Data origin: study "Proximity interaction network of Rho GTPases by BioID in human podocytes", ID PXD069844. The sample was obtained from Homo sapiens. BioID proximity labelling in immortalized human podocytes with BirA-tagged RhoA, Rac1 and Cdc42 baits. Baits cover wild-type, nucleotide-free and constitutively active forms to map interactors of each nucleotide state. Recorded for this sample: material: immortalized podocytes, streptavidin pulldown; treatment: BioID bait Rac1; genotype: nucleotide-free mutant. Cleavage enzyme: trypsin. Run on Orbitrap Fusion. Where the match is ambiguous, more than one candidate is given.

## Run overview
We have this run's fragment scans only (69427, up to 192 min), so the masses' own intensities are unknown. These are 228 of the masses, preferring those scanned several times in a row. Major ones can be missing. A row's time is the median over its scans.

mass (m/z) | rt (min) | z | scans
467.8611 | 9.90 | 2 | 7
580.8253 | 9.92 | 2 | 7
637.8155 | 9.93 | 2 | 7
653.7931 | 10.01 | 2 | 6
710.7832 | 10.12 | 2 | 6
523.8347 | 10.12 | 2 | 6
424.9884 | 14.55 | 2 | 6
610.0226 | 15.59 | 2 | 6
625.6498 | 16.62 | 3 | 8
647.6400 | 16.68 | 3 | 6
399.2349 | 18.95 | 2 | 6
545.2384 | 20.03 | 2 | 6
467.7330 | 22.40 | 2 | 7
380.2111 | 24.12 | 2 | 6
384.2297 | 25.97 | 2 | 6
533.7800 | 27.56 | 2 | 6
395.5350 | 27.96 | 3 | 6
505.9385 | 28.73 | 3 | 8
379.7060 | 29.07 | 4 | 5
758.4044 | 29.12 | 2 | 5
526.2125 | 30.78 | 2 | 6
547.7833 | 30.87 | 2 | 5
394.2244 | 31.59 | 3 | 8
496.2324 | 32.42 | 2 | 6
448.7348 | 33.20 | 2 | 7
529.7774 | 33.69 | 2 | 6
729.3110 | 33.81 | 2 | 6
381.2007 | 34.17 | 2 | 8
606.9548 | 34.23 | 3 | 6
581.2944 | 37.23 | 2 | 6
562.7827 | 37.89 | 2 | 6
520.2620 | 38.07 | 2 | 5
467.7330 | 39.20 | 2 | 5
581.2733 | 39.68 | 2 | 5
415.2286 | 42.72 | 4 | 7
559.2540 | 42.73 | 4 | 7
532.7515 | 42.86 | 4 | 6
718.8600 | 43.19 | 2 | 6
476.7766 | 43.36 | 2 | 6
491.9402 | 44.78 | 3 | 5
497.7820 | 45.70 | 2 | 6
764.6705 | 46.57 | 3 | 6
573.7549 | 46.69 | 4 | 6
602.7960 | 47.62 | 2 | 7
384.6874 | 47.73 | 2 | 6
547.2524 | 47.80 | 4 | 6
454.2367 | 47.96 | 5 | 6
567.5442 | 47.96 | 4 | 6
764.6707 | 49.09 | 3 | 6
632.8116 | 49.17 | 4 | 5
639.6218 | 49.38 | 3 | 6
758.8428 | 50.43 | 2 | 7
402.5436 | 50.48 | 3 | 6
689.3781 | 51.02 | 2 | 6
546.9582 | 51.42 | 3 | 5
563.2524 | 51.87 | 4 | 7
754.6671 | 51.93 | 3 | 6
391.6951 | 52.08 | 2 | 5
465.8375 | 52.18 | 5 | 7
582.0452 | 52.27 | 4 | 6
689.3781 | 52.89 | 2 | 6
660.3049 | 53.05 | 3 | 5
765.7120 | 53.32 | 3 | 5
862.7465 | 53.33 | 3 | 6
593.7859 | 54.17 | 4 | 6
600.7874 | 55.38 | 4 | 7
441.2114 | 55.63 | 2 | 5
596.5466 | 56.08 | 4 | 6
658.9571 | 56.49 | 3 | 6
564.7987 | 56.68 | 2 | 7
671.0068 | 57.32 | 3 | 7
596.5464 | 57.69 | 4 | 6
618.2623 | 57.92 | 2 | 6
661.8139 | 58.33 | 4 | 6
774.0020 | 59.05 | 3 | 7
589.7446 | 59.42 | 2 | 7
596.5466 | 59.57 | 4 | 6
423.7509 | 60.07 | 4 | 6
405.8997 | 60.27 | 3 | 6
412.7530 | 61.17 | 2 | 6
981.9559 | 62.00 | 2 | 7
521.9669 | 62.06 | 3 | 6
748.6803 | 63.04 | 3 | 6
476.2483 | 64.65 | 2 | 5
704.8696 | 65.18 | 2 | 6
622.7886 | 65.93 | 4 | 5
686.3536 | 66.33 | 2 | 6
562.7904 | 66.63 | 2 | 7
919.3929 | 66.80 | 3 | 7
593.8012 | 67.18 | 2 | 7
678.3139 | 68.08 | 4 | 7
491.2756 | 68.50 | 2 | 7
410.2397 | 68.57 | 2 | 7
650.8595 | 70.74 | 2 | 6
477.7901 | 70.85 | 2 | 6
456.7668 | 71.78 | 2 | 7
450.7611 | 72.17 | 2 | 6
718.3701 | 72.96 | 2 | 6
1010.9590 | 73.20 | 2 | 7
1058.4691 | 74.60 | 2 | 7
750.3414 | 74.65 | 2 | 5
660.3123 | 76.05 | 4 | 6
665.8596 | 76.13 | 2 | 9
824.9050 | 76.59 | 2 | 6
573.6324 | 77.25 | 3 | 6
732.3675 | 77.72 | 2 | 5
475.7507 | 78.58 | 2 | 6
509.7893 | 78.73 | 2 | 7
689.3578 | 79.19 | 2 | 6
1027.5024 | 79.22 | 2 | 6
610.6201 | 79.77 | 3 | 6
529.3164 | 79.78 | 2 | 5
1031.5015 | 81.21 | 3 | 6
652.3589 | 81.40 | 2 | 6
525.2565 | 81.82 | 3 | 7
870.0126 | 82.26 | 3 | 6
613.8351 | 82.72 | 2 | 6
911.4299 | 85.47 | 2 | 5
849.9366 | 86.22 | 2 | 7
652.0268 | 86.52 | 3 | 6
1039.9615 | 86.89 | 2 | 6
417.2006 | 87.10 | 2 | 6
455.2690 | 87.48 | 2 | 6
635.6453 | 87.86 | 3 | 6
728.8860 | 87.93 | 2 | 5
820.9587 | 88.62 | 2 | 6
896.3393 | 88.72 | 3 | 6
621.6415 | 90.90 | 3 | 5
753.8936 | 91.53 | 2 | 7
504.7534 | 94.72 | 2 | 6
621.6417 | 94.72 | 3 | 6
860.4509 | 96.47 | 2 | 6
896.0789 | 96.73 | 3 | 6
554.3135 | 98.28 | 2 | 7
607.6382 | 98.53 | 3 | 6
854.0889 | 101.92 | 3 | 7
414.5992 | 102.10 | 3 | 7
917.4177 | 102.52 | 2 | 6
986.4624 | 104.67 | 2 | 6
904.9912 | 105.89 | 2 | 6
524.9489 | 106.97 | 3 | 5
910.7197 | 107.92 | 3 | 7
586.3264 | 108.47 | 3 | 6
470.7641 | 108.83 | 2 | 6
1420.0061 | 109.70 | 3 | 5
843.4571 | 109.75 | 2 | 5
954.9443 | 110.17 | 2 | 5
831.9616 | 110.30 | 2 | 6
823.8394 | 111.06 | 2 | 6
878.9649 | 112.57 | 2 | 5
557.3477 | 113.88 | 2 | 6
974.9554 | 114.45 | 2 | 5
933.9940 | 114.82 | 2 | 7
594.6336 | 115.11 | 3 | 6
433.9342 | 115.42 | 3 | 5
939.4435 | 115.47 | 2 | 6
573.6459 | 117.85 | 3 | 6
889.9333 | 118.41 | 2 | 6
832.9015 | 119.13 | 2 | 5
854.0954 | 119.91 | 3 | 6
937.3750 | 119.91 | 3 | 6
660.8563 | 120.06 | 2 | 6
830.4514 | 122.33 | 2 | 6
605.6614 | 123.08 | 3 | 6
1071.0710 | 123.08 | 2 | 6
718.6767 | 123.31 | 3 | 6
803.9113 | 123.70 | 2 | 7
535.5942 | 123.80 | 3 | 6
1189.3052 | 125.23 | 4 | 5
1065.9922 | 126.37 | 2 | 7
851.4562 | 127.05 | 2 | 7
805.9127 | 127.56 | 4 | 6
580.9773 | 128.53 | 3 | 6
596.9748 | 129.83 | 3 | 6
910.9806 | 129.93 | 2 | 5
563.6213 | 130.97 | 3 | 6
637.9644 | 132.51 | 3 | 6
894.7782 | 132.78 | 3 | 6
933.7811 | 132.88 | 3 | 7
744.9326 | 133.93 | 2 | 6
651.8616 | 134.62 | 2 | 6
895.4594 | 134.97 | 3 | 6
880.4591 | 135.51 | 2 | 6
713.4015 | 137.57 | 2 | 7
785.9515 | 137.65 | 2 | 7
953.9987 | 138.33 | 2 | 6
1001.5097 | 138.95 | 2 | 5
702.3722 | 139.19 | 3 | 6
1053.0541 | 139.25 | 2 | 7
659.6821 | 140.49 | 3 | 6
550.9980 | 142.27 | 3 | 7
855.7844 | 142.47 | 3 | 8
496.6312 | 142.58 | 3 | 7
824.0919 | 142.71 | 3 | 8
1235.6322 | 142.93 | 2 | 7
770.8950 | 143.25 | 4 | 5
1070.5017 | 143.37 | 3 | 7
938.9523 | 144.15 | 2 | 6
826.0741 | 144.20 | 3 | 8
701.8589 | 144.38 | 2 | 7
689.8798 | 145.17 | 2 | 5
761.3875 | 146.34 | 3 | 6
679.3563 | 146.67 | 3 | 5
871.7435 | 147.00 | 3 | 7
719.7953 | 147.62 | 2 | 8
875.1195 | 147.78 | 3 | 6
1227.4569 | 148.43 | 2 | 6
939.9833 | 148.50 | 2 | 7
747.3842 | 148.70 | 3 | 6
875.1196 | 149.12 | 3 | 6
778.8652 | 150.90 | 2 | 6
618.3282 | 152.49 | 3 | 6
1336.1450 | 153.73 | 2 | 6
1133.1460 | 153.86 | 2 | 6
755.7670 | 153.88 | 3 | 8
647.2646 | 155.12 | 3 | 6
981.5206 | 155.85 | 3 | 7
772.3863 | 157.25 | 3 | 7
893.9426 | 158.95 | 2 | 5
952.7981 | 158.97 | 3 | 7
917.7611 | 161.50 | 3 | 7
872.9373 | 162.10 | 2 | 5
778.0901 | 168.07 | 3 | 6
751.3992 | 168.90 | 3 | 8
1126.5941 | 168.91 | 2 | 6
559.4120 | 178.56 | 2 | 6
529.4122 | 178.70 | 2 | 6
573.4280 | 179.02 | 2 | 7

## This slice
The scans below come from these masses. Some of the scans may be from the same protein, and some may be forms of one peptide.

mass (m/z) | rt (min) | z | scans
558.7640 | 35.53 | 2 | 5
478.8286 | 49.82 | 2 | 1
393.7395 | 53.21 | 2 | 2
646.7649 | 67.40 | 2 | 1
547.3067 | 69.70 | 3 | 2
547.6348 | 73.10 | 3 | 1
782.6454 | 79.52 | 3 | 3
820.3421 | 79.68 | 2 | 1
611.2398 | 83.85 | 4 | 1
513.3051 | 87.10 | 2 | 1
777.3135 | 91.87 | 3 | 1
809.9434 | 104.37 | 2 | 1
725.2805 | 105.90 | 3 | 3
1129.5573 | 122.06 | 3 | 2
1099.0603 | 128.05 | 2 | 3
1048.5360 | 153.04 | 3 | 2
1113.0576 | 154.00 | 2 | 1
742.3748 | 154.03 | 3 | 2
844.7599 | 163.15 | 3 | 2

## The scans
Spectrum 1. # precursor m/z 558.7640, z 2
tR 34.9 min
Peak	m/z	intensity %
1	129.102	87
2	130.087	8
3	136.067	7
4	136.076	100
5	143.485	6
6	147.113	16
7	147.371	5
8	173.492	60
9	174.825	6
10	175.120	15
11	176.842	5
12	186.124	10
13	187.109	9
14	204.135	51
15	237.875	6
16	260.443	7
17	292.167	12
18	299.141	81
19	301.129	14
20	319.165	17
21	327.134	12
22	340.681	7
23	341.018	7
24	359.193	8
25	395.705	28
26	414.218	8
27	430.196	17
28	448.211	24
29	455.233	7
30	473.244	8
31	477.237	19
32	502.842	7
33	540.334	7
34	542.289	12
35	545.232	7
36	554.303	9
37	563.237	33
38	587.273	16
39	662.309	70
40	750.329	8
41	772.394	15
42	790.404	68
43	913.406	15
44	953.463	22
Fragment assignments: 147.113 (y1); 204.135 (y2); 319.165 (y3); 448.211 (y4); 563.237 (y5); 662.309 (y6); 790.404 (y7); 395.705 (y7 2+); 953.463 (y8); 477.237 (y8 2+); 327.134 (b2); 455.233 (b3); 554.303 (b4); 913.406 (b7); 129.102 (y1-H2O); 130.087 (y1-NH3); 186.124 (y2-H2O); 187.109 (y2-NH3); 430.196 (y4-H2O); 545.232 (y5-H2O); 772.394 (y7-H2O); 299.141 (a2); 292.167 (int(YK)); 136.076 (imm. Y)
Plausible peptides:
* YYKVDEN(deam)GK	0.99

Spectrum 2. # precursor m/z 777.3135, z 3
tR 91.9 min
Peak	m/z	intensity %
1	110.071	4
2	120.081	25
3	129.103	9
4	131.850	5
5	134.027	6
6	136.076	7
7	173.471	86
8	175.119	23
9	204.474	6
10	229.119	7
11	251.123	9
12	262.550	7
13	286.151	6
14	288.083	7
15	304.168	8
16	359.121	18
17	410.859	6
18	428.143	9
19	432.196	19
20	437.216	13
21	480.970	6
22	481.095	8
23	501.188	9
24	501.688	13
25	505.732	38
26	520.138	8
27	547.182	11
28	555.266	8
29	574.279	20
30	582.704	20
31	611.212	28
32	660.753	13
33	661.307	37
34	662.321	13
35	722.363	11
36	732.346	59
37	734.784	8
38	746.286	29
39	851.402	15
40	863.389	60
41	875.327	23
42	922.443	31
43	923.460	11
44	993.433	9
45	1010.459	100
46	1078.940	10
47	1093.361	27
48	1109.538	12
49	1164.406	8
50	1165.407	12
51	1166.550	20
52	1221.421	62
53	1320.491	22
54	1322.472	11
Fragment assignments: 175.119 (y1); 437.216 (y3); 574.279 (y4); 661.307 (y5); 732.346 (y6); 863.389 (y7); 432.196 (y7 2+); 1010.459 (y8); 505.732 (y8 2+); 1109.538 (y9); 555.266 (y9 2+); 1166.550 (y10); 286.151 (b2); 746.286 (b6); 875.327 (b7); 1093.361 (b9); 547.182 (b9 2+); 1164.406 (b10); 582.704 (b10 2+); 1221.421 (b11); 611.212 (b11 2+); 1320.491 (b12); 660.753 (b12 2+); 993.433 (y8-NH3); 304.168 (int(GVF)); 110.071 (imm. H); 120.081 (imm. F)
Plausible peptides:
* REC(cm)PSDEC(cm)GAGVFMASHFDR	0.99

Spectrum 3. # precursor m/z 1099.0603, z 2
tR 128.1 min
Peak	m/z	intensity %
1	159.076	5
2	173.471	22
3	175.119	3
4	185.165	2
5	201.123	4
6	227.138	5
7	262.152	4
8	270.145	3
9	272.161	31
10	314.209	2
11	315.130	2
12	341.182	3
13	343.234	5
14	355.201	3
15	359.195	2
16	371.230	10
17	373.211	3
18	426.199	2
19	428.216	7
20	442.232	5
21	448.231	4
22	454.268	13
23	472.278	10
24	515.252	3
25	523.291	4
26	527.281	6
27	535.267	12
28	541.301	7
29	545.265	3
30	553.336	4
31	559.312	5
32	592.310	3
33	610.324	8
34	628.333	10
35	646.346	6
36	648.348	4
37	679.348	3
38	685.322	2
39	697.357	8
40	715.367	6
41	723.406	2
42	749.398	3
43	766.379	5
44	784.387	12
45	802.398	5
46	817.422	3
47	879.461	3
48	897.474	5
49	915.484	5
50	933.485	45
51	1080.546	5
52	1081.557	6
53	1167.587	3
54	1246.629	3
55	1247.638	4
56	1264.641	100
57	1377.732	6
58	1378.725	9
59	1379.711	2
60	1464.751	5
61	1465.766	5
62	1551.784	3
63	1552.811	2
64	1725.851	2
Fragment assignments: 175.119 (y1); 262.152 (y2); 448.231 (y3); 535.267 (y4); 648.348 (y5); 749.398 (y6); 1080.546 (y9); 1167.587 (y10); 1377.732 (y12); 1464.751 (y13); 1551.784 (y14); 1725.851 (y16); 159.076 (b2); 272.161 (b3); 371.230 (b4); 472.278 (b5); 559.312 (b6); 646.346 (b7); 933.485 (b10); 1264.641 (b13); 454.268 (b5-H2O); 541.301 (b6-H2O); 628.333 (b7-H2O); 715.367 (b8-H2O); 802.398 (b9-H2O); 915.484 (b10-H2O); 1246.629 (b13-H2O); 343.234 (a4); 201.123 (int(VT)); 314.209 (int(LVT)); 1081.557 (y9 isotope); 1378.725 (y12 isotope); 1465.766 (y13 isotope)
Plausible peptides:
* SALVTSSSSLPSFPSTLSWSR	0.99

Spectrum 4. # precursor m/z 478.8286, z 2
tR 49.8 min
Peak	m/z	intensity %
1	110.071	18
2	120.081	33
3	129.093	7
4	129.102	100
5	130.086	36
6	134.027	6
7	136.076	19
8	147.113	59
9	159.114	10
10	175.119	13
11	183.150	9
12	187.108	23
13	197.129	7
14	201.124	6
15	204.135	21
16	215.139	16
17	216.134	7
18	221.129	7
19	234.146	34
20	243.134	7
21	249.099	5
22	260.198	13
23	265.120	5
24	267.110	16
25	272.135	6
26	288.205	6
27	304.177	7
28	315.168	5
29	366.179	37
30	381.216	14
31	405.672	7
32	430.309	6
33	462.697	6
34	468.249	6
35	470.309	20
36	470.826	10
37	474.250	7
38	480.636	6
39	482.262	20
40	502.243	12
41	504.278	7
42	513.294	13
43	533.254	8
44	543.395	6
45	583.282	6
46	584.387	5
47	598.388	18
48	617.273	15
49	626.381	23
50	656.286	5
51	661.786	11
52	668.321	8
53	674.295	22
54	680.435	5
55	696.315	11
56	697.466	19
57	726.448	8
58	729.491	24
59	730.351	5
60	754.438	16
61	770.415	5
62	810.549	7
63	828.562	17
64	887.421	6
Fragment assignments: 147.113 (y1); 260.198 (y2); 430.309 (y4); 543.395 (y5); 729.491 (y6); 828.562 (y7); 598.388 (b5); 697.466 (b6); 810.549 (b7); 129.102 (y1-H2O); 130.086 (y1-NH3); 680.435 (b6-NH3)
Plausible peptides:
* KVK(cm)LAVLK	0.75

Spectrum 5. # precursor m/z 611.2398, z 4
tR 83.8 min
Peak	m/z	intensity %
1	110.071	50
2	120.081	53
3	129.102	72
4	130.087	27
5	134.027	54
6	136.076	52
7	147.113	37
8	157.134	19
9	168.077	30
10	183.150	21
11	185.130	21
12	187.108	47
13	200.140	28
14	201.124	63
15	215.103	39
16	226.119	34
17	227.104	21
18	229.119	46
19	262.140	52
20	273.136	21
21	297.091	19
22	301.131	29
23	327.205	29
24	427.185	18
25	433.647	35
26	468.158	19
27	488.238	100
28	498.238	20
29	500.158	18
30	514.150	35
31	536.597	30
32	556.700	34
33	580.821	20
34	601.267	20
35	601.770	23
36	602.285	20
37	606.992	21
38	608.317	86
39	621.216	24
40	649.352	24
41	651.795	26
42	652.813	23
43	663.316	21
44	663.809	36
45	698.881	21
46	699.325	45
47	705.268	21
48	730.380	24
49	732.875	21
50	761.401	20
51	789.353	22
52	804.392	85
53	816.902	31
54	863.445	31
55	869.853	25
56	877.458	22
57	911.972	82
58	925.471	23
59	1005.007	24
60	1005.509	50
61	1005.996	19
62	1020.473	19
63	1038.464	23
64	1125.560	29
Fragment assignments: 147.113 (y1); 262.140 (y2); 488.238 (y4); 730.380 (y6); 877.458 (y7); 1038.464 (y8); 601.267 (y9 2+); 651.795 (y10 2+); 301.131 (b2); 705.268 (b5); 433.647 (b6 2+); 514.150 (b7 2+); 621.216 (b9 2+); 129.102 (y1-H2O); 130.087 (y1-NH3); 699.325 (y11-H2O 2+); 273.136 (a2); 606.992 (p-NH3 4+); 110.071 (imm. H); 120.081 (imm. F); 136.076 (imm. Y); 601.770 (y9 2+ isotope)
Plausible peptides:
* HYC(cm)GK(cm)C(cm)C(cm)LTYC(cm)FNKPEDK	0.75

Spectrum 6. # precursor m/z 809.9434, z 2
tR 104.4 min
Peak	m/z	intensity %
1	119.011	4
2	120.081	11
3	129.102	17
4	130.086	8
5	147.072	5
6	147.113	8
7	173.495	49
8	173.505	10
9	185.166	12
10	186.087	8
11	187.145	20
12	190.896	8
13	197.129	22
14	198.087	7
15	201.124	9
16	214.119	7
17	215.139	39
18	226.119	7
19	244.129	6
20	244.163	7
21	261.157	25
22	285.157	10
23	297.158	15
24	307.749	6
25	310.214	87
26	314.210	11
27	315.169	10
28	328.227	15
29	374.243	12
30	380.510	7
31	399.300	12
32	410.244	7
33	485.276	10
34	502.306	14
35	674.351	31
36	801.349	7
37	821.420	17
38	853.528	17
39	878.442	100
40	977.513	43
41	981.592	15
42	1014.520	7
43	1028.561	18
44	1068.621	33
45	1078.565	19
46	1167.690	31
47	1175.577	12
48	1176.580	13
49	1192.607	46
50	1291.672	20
Fragment assignments: 147.113 (y1); 261.157 (y2); 374.243 (y3); 502.306 (y4); 674.351 (y6); 821.420 (y7); 878.442 (y8); 977.513 (y9); 1078.565 (y10); 1192.607 (y11); 1291.672 (y12); 215.139 (b2); 328.227 (b3); 129.102 (y1-H2O); 130.086 (y1-NH3); 244.129 (y2-NH3); 485.276 (y4-NH3); 1175.577 (y11-NH3); 197.129 (b2-H2O); 310.214 (b3-H2O); 187.145 (a2); 201.124 (int(TV)); 214.119 (int(VN)); 297.158 (int(VNT-H2O)); 314.210 (int(TIV)); 315.169 (int(VNT)); 120.081 (imm. F); 1176.580 (y11-NH3 isotope)
Plausible peptides:
* LTIVNTVGFGDQINK	0.99

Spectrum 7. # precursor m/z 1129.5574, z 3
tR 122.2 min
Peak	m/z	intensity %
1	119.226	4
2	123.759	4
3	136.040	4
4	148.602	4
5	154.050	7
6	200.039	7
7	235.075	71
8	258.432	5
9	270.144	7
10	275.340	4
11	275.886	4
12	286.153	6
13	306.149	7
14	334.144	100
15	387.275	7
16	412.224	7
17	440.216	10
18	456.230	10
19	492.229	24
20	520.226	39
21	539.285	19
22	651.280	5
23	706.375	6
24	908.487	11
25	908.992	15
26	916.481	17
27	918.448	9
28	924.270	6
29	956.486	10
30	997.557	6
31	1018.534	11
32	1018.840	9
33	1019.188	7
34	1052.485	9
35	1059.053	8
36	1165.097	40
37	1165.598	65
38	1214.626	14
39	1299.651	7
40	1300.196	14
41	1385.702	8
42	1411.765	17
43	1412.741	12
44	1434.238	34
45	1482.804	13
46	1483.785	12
Fragment assignments: 387.275 (y3); 916.481 (y8); 1411.765 (y13); 706.375 (y13 2+); 1482.804 (y14); 908.487 (y17 2+); 1059.053 (y20 2+); 1165.097 (y22 2+); 1214.626 (y23 2+); 1385.702 (y27 2+); 1434.238 (y28 2+); 235.075 (b2); 334.144 (b3); 520.226 (b4); 270.144 (b3-CH4SO); 456.230 (b4-CH4SO); 306.149 (a3); 492.229 (a4); 440.216 (int(PGDGL)); 539.285 (int(PGDGLV)); 908.992 (y17 2+ isotope); 1165.598 (y22 2+ isotope)
Plausible peptides:
* SM(ox)VWPGDGLVPDTAEPHVAPSPTLPSTEDVIR	0.90

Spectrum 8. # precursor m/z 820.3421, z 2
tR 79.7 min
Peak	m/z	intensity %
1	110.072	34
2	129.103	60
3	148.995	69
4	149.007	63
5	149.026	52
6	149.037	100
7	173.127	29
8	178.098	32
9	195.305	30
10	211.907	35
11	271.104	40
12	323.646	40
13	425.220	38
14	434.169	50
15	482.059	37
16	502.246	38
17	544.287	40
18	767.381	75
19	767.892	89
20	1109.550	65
Fragment assignments: -
Plausible peptides: no peptide assigned

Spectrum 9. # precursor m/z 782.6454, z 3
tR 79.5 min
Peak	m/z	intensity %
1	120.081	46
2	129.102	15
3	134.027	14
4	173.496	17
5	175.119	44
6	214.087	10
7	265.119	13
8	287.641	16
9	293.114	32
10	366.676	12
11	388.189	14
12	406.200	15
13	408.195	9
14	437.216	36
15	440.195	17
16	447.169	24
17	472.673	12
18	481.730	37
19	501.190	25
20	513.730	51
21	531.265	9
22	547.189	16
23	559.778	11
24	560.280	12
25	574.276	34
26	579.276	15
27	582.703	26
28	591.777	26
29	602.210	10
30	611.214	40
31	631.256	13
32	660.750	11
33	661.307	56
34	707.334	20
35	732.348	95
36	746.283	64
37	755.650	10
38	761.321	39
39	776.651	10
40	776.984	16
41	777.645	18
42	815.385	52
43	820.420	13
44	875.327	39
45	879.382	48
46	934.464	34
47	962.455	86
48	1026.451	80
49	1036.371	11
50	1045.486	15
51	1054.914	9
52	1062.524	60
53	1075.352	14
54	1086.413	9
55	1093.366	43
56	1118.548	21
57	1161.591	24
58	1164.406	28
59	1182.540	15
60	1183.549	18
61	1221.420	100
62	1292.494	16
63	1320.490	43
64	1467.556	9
Compared with scan 2, the neutral mass is about 16.00 Da heavier. Recurring here: scan 2's b11 2+, b12, b12 2+, y1, y3, y4, y5 and y6. Moved by the same mass, divided by the ion's charge: scan 2's y7 to 879.382, y7 2+ to 440.195, y8 to 1026.451, y8 2+ to 513.730, y10 to 1182.540.
Fragment assignments: 175.119 (y1); 437.216 (y3); 574.276 (y4); 287.641 (y4 2+); 661.307 (y5); 732.348 (y6); 366.676 (y6 2+); 879.382 (y7); 440.195 (y7 2+); 1026.451 (y8); 513.730 (y8 2+); 1182.540 (y10); 591.777 (y10 2+); 447.169 (b3); 631.256 (b5); 746.283 (b6); 875.327 (b7); 1093.366 (b9); 547.189 (b9 2+); 1164.406 (b10); 582.703 (b10 2+); 1221.420 (b11); 611.214 (b11 2+); 1320.490 (b12); 660.750 (b12 2+); 1467.556 (b13); 1086.413 (b19 2+); 815.385 (y7-CH4SO); 408.195 (y7-CH4SO 2+); 962.455 (y8-CH4SO); 481.730 (y8-CH4SO 2+); 1118.548 (y10-CH4SO); 559.778 (y10-CH4SO 2+); 1075.352 (b9-H2O); 602.210 (b11-H2O 2+); 1292.494 (a12); 761.321 (p-CH4SO 3+); 776.651 (p-H2O 3+); 776.984 (p-NH3 3+); 120.081 (imm. F); 560.280 (y10-CH4SO 2+ isotope); 1183.549 (y10 isotope)
Plausible peptides:
* REC(cm)PSDEC(cm)GAGVFM(ox)ASHFDR	0.99

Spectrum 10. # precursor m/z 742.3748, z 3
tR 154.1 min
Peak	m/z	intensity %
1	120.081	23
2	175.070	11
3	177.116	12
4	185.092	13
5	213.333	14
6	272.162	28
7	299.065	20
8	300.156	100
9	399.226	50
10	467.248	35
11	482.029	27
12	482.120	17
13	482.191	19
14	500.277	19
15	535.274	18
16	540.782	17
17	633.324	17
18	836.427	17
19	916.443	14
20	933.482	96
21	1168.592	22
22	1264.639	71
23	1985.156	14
Fragment assignments: 535.274 (y4); 836.427 (y7); 933.482 (y8); 467.248 (y8 2+); 540.782 (y9 2+); 1264.639 (y11); 300.156 (b3); 399.226 (b4); 500.277 (b5); 916.443 (y8-NH3); 272.162 (a3); 185.092 (int(PS)); 120.081 (imm. F)
Plausible peptides:
* (fo)-SALVTSSSSLPSFPSTLSWSR	0.40

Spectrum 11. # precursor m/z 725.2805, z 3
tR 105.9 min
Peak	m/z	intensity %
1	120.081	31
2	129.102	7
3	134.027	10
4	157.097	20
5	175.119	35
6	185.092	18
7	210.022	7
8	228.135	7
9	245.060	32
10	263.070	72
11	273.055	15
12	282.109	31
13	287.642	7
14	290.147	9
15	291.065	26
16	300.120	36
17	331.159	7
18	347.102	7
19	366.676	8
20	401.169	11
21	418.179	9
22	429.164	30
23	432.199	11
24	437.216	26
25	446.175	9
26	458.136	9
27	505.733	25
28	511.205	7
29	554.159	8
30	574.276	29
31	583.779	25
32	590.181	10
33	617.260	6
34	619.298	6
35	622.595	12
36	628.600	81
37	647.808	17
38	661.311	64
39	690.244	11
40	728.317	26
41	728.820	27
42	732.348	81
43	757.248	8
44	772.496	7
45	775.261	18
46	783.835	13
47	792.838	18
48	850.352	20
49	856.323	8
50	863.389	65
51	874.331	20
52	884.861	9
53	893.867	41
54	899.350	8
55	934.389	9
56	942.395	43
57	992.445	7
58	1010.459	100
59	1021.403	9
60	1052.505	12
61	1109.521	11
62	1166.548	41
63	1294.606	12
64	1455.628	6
Compared with scan 2, this peptide measures about 156.10 Da lighter. Recurring here: scan 2's y5, y6, y7, y7 2+, y8, y8 2+, y9 and y10. Moved by the same mass: scan 2's b6 to 590.181 (b5 here).
Fragment assignments: 175.119 (y1); 290.147 (y2); 437.216 (y3); 574.276 (y4); 287.642 (y4 2+); 661.311 (y5); 331.159 (y5 2+); 732.348 (y6); 366.676 (y6 2+); 863.389 (y7); 432.199 (y7 2+); 1010.459 (y8); 505.733 (y8 2+); 1109.521 (y9); 1166.548 (y10); 583.779 (y10 2+); 619.298 (y11 2+); 1294.606 (y12); 647.808 (y12 2+); 1455.628 (y13); 728.317 (y13 2+); 792.838 (y14 2+); 850.352 (y15 2+); 893.867 (y16 2+); 942.395 (y17 2+); 628.600 (y17 3+); 291.065 (b2); 590.181 (b5); 992.445 (y8-H2O); 783.835 (y14-H2O 2+); 884.861 (y16-H2O 2+); 273.055 (b2-H2O); 263.070 (a2); 129.102 (int(GV-CO)); 157.097 (int(GV)); 185.092 (int(PS)); 228.135 (int(AGV)); 282.109 (int(PSD-H2O)); 300.120 (int(PSD)); 347.102 (int(C(cm)GAG)); 429.164 (int(PSDE)); 120.081 (imm. F); 728.820 (y13 2+ isotope)
Plausible peptides:
* EC(cm)PSDEC(cm)GAGVFMASHFDR	0.99

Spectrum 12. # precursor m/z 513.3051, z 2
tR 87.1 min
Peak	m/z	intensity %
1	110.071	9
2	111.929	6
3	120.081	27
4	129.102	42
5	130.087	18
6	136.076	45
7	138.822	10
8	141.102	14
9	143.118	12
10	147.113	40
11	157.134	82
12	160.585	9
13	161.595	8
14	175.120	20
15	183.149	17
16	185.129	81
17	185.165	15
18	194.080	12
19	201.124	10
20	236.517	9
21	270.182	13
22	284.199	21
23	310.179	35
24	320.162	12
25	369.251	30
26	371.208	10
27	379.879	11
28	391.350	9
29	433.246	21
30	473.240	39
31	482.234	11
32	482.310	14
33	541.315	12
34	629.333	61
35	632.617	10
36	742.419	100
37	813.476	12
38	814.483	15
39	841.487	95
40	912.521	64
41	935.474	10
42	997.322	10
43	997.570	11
Fragment assignments: 147.113 (y1); 310.179 (y2); 473.240 (y3); 629.333 (y4); 742.419 (y5); 841.487 (y6); 912.521 (y7); 185.129 (b2); 284.199 (b3); 129.102 (y1-H2O); 130.087 (y1-NH3); 157.134 (a2); 270.182 (int(LK(fo))); 320.162 (int(K(fo)Y)); 369.251 (int(VLK(fo))); 433.246 (int(LK(fo)Y)); 136.076 (imm. Y)
Plausible peptides:
* LAVLK(fo)YYK	0.90

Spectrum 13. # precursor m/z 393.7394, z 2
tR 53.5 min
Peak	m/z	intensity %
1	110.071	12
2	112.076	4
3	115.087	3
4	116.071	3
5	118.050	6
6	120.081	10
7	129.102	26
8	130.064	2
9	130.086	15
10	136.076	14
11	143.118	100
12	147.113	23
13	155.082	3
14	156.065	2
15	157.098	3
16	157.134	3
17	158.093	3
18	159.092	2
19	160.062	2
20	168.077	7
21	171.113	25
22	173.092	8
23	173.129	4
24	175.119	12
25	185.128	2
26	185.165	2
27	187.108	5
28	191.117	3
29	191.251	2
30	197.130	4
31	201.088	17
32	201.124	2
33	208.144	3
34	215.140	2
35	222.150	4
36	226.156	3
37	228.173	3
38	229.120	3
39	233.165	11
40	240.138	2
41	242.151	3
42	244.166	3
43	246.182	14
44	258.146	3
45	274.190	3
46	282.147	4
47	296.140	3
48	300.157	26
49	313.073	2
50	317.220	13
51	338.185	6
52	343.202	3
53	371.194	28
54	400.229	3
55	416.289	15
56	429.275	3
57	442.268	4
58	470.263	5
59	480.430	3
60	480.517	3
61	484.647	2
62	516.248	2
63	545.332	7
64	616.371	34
Fragment assignments: 147.113 (y1); 246.182 (y2); 317.220 (y3); 416.289 (y4); 545.332 (y5); 616.371 (y6); 171.113 (b2); 242.151 (b3); 371.194 (b4); 470.263 (b5); 129.102 (y1-H2O); 130.086 (y1-NH3); 228.173 (y2-H2O); 143.118 (a2); 343.202 (a4); 442.268 (a5); 157.134 (int(LA-CO)); 173.092 (int(AE-CO)); 185.128 (int(LA)); 201.088 (int(AE)); 201.124 (int(EV-CO)); 229.120 (int(EV)); 282.147 (int(AEV-H2O)); 300.157 (int(AEV))
Plausible peptides:
* GLAEVAVK	0.99

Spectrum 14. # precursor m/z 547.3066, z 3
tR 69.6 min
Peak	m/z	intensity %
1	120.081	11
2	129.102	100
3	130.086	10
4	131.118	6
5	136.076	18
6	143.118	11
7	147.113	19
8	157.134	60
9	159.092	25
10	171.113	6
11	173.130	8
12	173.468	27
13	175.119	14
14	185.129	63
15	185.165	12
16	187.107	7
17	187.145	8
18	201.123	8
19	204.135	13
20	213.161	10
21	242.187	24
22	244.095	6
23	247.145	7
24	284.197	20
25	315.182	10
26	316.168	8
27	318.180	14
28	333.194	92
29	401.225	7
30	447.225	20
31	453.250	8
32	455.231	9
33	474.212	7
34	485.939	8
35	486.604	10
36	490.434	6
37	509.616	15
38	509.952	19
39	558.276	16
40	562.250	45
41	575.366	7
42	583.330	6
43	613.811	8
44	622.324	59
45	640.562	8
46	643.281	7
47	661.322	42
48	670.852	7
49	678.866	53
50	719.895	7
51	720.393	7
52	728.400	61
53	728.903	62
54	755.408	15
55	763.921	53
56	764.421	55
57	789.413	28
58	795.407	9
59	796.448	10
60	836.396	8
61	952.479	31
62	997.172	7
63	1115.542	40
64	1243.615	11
Compared with scan 12, the neutral mass is about 614.30 Da heavier. Recurring here: scan 12's b2, b3 and y1.
Fragment assignments: 147.113 (y1); 204.135 (y2); 318.180 (y3); 447.225 (y4); 562.250 (y5); 661.322 (y6); 789.413 (y7); 952.479 (y8); 1115.542 (y9); 558.276 (y9 2+); 622.324 (y10 2+); 678.866 (y11 2+); 728.400 (y12 2+); 485.939 (y12 3+); 763.921 (y13 2+); 509.616 (y13 3+); 185.129 (b2); 284.197 (b3); 129.102 (y1-H2O); 130.086 (y1-NH3); 187.107 (y2-NH3); 613.811 (y10-NH3 2+); 719.895 (y12-NH3 2+); 755.408 (y13-NH3 2+); 157.134 (a2); 143.118 (int(AV-CO)); 171.113 (int(AV)); 185.165 (int(VL-CO)); 213.161 (int(VL)); 242.187 (int(LK)); 244.095 (int(EN)); 455.231 (int(KYY)); 583.330 (int(KYYK)); 136.076 (imm. Y); 509.952 (y13 3+ isotope); 720.393 (y12-NH3 2+ isotope); 728.903 (y12 2+ isotope); 764.421 (y13 2+ isotope)
Plausible peptides:
* LAVLKYYKVDENGK	0.99

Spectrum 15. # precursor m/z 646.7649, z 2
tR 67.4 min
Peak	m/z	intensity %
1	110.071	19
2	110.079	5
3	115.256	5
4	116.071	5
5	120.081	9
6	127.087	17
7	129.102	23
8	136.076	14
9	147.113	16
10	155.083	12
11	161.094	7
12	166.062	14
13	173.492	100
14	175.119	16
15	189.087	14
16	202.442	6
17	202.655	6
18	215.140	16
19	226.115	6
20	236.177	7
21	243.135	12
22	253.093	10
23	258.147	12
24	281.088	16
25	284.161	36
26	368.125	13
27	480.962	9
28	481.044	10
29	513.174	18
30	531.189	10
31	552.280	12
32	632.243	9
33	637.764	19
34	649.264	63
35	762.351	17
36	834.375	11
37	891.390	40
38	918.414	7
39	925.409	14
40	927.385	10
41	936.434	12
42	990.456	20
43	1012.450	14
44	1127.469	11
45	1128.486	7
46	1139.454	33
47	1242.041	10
Fragment assignments: 175.119 (y1); 649.264 (y5); 762.351 (y6); 925.409 (y7); 1012.450 (y8); 1127.469 (y9); 166.062 (b1); 281.088 (b2); 368.125 (b3); 531.189 (b4); 632.243 (y5-NH3); 513.174 (b4-H2O); 253.093 (a2); 637.764 (p-H2O 2+); 110.071 (imm. H); 136.076 (imm. Y)
Plausible peptides:
* (fo)-HDSYIPC(cm)SER	0.90

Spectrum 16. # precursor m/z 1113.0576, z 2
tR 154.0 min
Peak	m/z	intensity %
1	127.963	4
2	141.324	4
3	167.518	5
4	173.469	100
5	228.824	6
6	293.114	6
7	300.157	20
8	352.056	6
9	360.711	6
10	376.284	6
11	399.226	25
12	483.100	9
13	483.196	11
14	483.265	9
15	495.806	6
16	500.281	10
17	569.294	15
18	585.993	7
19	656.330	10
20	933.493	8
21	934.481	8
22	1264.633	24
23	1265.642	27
Fragment assignments: 933.493 (y8); 1264.633 (y11); 300.157 (b3); 399.226 (b4); 500.281 (b5); 569.294 (b6-H2O); 656.330 (b7-H2O); 1265.642 (y11 isotope)
Plausible peptides:
* (fo)-SALVTSSSSLPSFPSTLSWSR	0.35

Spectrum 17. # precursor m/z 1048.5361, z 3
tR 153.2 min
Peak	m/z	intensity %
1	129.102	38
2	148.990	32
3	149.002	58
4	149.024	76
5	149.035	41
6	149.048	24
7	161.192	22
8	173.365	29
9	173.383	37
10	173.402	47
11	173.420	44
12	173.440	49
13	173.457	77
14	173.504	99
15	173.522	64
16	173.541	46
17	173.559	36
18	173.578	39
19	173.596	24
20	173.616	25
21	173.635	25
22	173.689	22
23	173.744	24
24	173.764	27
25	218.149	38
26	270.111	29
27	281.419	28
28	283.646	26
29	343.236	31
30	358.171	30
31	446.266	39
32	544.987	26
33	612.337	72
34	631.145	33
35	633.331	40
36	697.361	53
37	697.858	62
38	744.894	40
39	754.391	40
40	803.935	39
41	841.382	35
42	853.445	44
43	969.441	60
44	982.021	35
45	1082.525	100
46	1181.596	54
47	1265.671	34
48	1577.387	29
Fragment assignments: 218.149 (y2); 446.266 (y4); 841.382 (y7); 969.441 (y8); 1082.525 (y9); 1181.596 (y10); 343.236 (b3); 612.337 (b6); 853.445 (b9); 1265.671 (b13); 633.331 (b13 2+); 697.361 (b14 2+); 982.021 (b19 2+); 129.102 (y1-H2O); 744.894 (b15-H2O 2+); 270.111 (int(PGD)); 697.858 (b14 2+ isotope)
Plausible peptides:
* KTLPGDPGSPTDVQLVTQQVIQC(cm)AYDIAK	0.90

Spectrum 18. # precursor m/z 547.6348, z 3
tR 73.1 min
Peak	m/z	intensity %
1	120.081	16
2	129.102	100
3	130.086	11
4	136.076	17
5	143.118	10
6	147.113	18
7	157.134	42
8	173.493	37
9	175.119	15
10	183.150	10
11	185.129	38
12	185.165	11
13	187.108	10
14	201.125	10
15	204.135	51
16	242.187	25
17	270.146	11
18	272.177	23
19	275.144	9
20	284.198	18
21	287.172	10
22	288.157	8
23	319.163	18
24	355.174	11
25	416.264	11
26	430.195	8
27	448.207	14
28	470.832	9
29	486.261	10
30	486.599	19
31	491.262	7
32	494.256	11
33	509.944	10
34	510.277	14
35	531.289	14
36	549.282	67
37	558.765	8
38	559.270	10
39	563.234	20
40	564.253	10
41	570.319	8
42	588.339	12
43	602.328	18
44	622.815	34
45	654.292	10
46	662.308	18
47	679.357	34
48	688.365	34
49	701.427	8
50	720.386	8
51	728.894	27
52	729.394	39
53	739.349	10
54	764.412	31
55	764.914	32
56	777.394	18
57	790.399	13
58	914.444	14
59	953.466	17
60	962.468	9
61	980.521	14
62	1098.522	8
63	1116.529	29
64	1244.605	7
Compared with scan 14, the neutral mass is about 0.98 Da heavier. The peaks in common include that scan's b2, b3, y1 and y2. Shifted by that mass: that scan's y3 to 319.163, y4 to 448.207, y5 to 563.234, y6 to 662.308, y7 to 790.399.
Fragment assignments: 147.113 (y1); 204.135 (y2); 319.163 (y3); 448.207 (y4); 563.234 (y5); 662.308 (y6); 790.399 (y7); 953.466 (y8); 1116.529 (y9); 558.765 (y9 2+); 622.815 (y10 2+); 679.357 (y11 2+); 728.894 (y12 2+); 486.261 (y12 3+); 764.412 (y13 2+); 509.944 (y13 3+); 185.129 (b2); 284.198 (b3); 129.102 (y1-H2O); 130.086 (y1-NH3); 187.108 (y2-NH3); 430.195 (y4-H2O); 1098.522 (y9-H2O); 720.386 (y12-NH3 2+); 157.134 (a2); 242.187 (int(LK)); 136.076 (imm. Y); 510.277 (y13 3+ isotope); 559.270 (y9 2+ isotope); 729.394 (y12 2+ isotope); 764.914 (y13 2+ isotope)
Plausible peptides:
* LAVLKYYKVDEN(deam)GK	0.99

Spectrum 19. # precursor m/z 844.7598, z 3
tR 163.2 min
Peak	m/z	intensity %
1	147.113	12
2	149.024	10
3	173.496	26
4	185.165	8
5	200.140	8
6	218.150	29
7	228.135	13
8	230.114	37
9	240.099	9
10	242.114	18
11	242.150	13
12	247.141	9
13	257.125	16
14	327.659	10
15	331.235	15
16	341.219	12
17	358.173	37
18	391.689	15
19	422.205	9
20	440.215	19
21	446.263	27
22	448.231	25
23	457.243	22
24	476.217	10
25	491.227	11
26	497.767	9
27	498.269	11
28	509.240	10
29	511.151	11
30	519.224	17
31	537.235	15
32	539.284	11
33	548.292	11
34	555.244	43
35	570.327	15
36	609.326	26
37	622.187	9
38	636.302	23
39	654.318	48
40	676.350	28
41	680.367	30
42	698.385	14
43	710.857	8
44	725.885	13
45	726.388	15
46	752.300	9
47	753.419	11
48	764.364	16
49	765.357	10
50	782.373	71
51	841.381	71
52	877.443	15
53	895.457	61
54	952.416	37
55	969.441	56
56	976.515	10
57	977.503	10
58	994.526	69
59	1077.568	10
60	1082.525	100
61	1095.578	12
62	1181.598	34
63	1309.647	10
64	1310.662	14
Against scan 17, this peptide measures about 611.33 Da lighter. The peaks in common include that scan's y2, y4, y7, y8, y9 and y10. Shifted by that mass: that scan's b9 to 242.114 (b3 here).
Fragment assignments: 147.113 (y1); 218.150 (y2); 331.235 (y3); 446.263 (y4); 609.326 (y5); 680.367 (y6); 841.381 (y7); 969.441 (y8); 1082.525 (y9); 1181.598 (y10); 1309.647 (y11); 242.114 (b3); 440.215 (b5); 555.244 (b6); 654.318 (b7); 782.373 (b8); 895.457 (b9); 994.526 (b10); 1095.578 (b11); 200.140 (y2-H2O); 952.416 (y8-NH3); 476.217 (y8-H2O 2+); 710.857 (y12-NH3 2+); 422.205 (b5-H2O); 537.235 (b6-H2O); 636.302 (b7-H2O); 764.364 (b8-H2O); 765.357 (b8-NH3); 877.443 (b9-H2O); 976.515 (b10-H2O); 977.503 (b10-NH3); 1077.568 (b11-H2O); 228.135 (int(VQ)); 230.114 (int(TQ)); 242.150 (int(QL)); 257.125 (int(QQ)); 341.219 (int(VQL)); 358.173 (int(TQQ)); 457.243 (int(VTQQ)); 511.151 (int(C(cm)AYD)); 1310.662 (y11 isotope)
Plausible peptides:
* PGSPTDVQLVTQQVIQC(cm)AYDIAK	0.99

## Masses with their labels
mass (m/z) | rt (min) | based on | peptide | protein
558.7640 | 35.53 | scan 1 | YYKVDEN(deam)GK | RPS27A
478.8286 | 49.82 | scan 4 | KVK(cm)LAVLK (uncertain) | RPS27A, if the peptide is right
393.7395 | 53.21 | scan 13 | GLAEVAVK | NOC3L
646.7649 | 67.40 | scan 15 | (fo)-HDSYIPC(cm)SER | GIT2
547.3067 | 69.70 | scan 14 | LAVLKYYKVDENGK | RPS27A
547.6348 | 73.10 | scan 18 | LAVLKYYKVDEN(deam)GK | RPS27A
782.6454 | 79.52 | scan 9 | REC(cm)PSDEC(cm)GAGVFM(ox)ASHFDR | RPS27A
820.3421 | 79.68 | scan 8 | unknown | -
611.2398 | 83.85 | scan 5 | HYC(cm)GK(cm)C(cm)C(cm)LTYC(cm)FNKPEDK (uncertain) | RPS27A, if the peptide is right
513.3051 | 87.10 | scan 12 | LAVLK(fo)YYK | RPS27A
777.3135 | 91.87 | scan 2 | REC(cm)PSDEC(cm)GAGVFMASHFDR | RPS27A
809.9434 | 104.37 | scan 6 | LTIVNTVGFGDQINK | SEPTIN10
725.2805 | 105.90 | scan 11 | EC(cm)PSDEC(cm)GAGVFMASHFDR | RPS27A
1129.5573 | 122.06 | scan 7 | SM(ox)VWPGDGLVPDTAEPHVAPSPTLPSTEDVIR | GIT2
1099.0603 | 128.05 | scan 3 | SALVTSSSSLPSFPSTLSWSR | GIT2
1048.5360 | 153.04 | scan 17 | KTLPGDPGSPTDVQLVTQQVIQC(cm)AYDIAK | GIT2
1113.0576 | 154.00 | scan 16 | (fo)-SALVTSSSSLPSFPSTLSWSR (only a guess) | GIT2, if the peptide is right
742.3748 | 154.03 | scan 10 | (fo)-SALVTSSSSLPSFPSTLSWSR (only a guess) | GIT2, if the peptide is right
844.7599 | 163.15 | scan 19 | PGSPTDVQLVTQQVIQC(cm)AYDIAK | GIT2

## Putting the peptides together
- Scans 1, 2, 9, 11, 12, 14 and 18: 5 peptides of Ubiquitin-ribosomal protein eS31 fusion protein (RPS27A, P62979). These scans cover residues 100-113 and 119-138 of its 156 residues. Scans 4 and 5 may belong here too.
- Scans 3, 7, 15, 17 and 19: 5 peptides of ARF GTPase-activating protein GIT2 (GIT2, Q14161). These scans cover residues 551-571, 614-645, 666-675 and 716-744 of its 759 residues. Scans 10 and 16 may belong here too.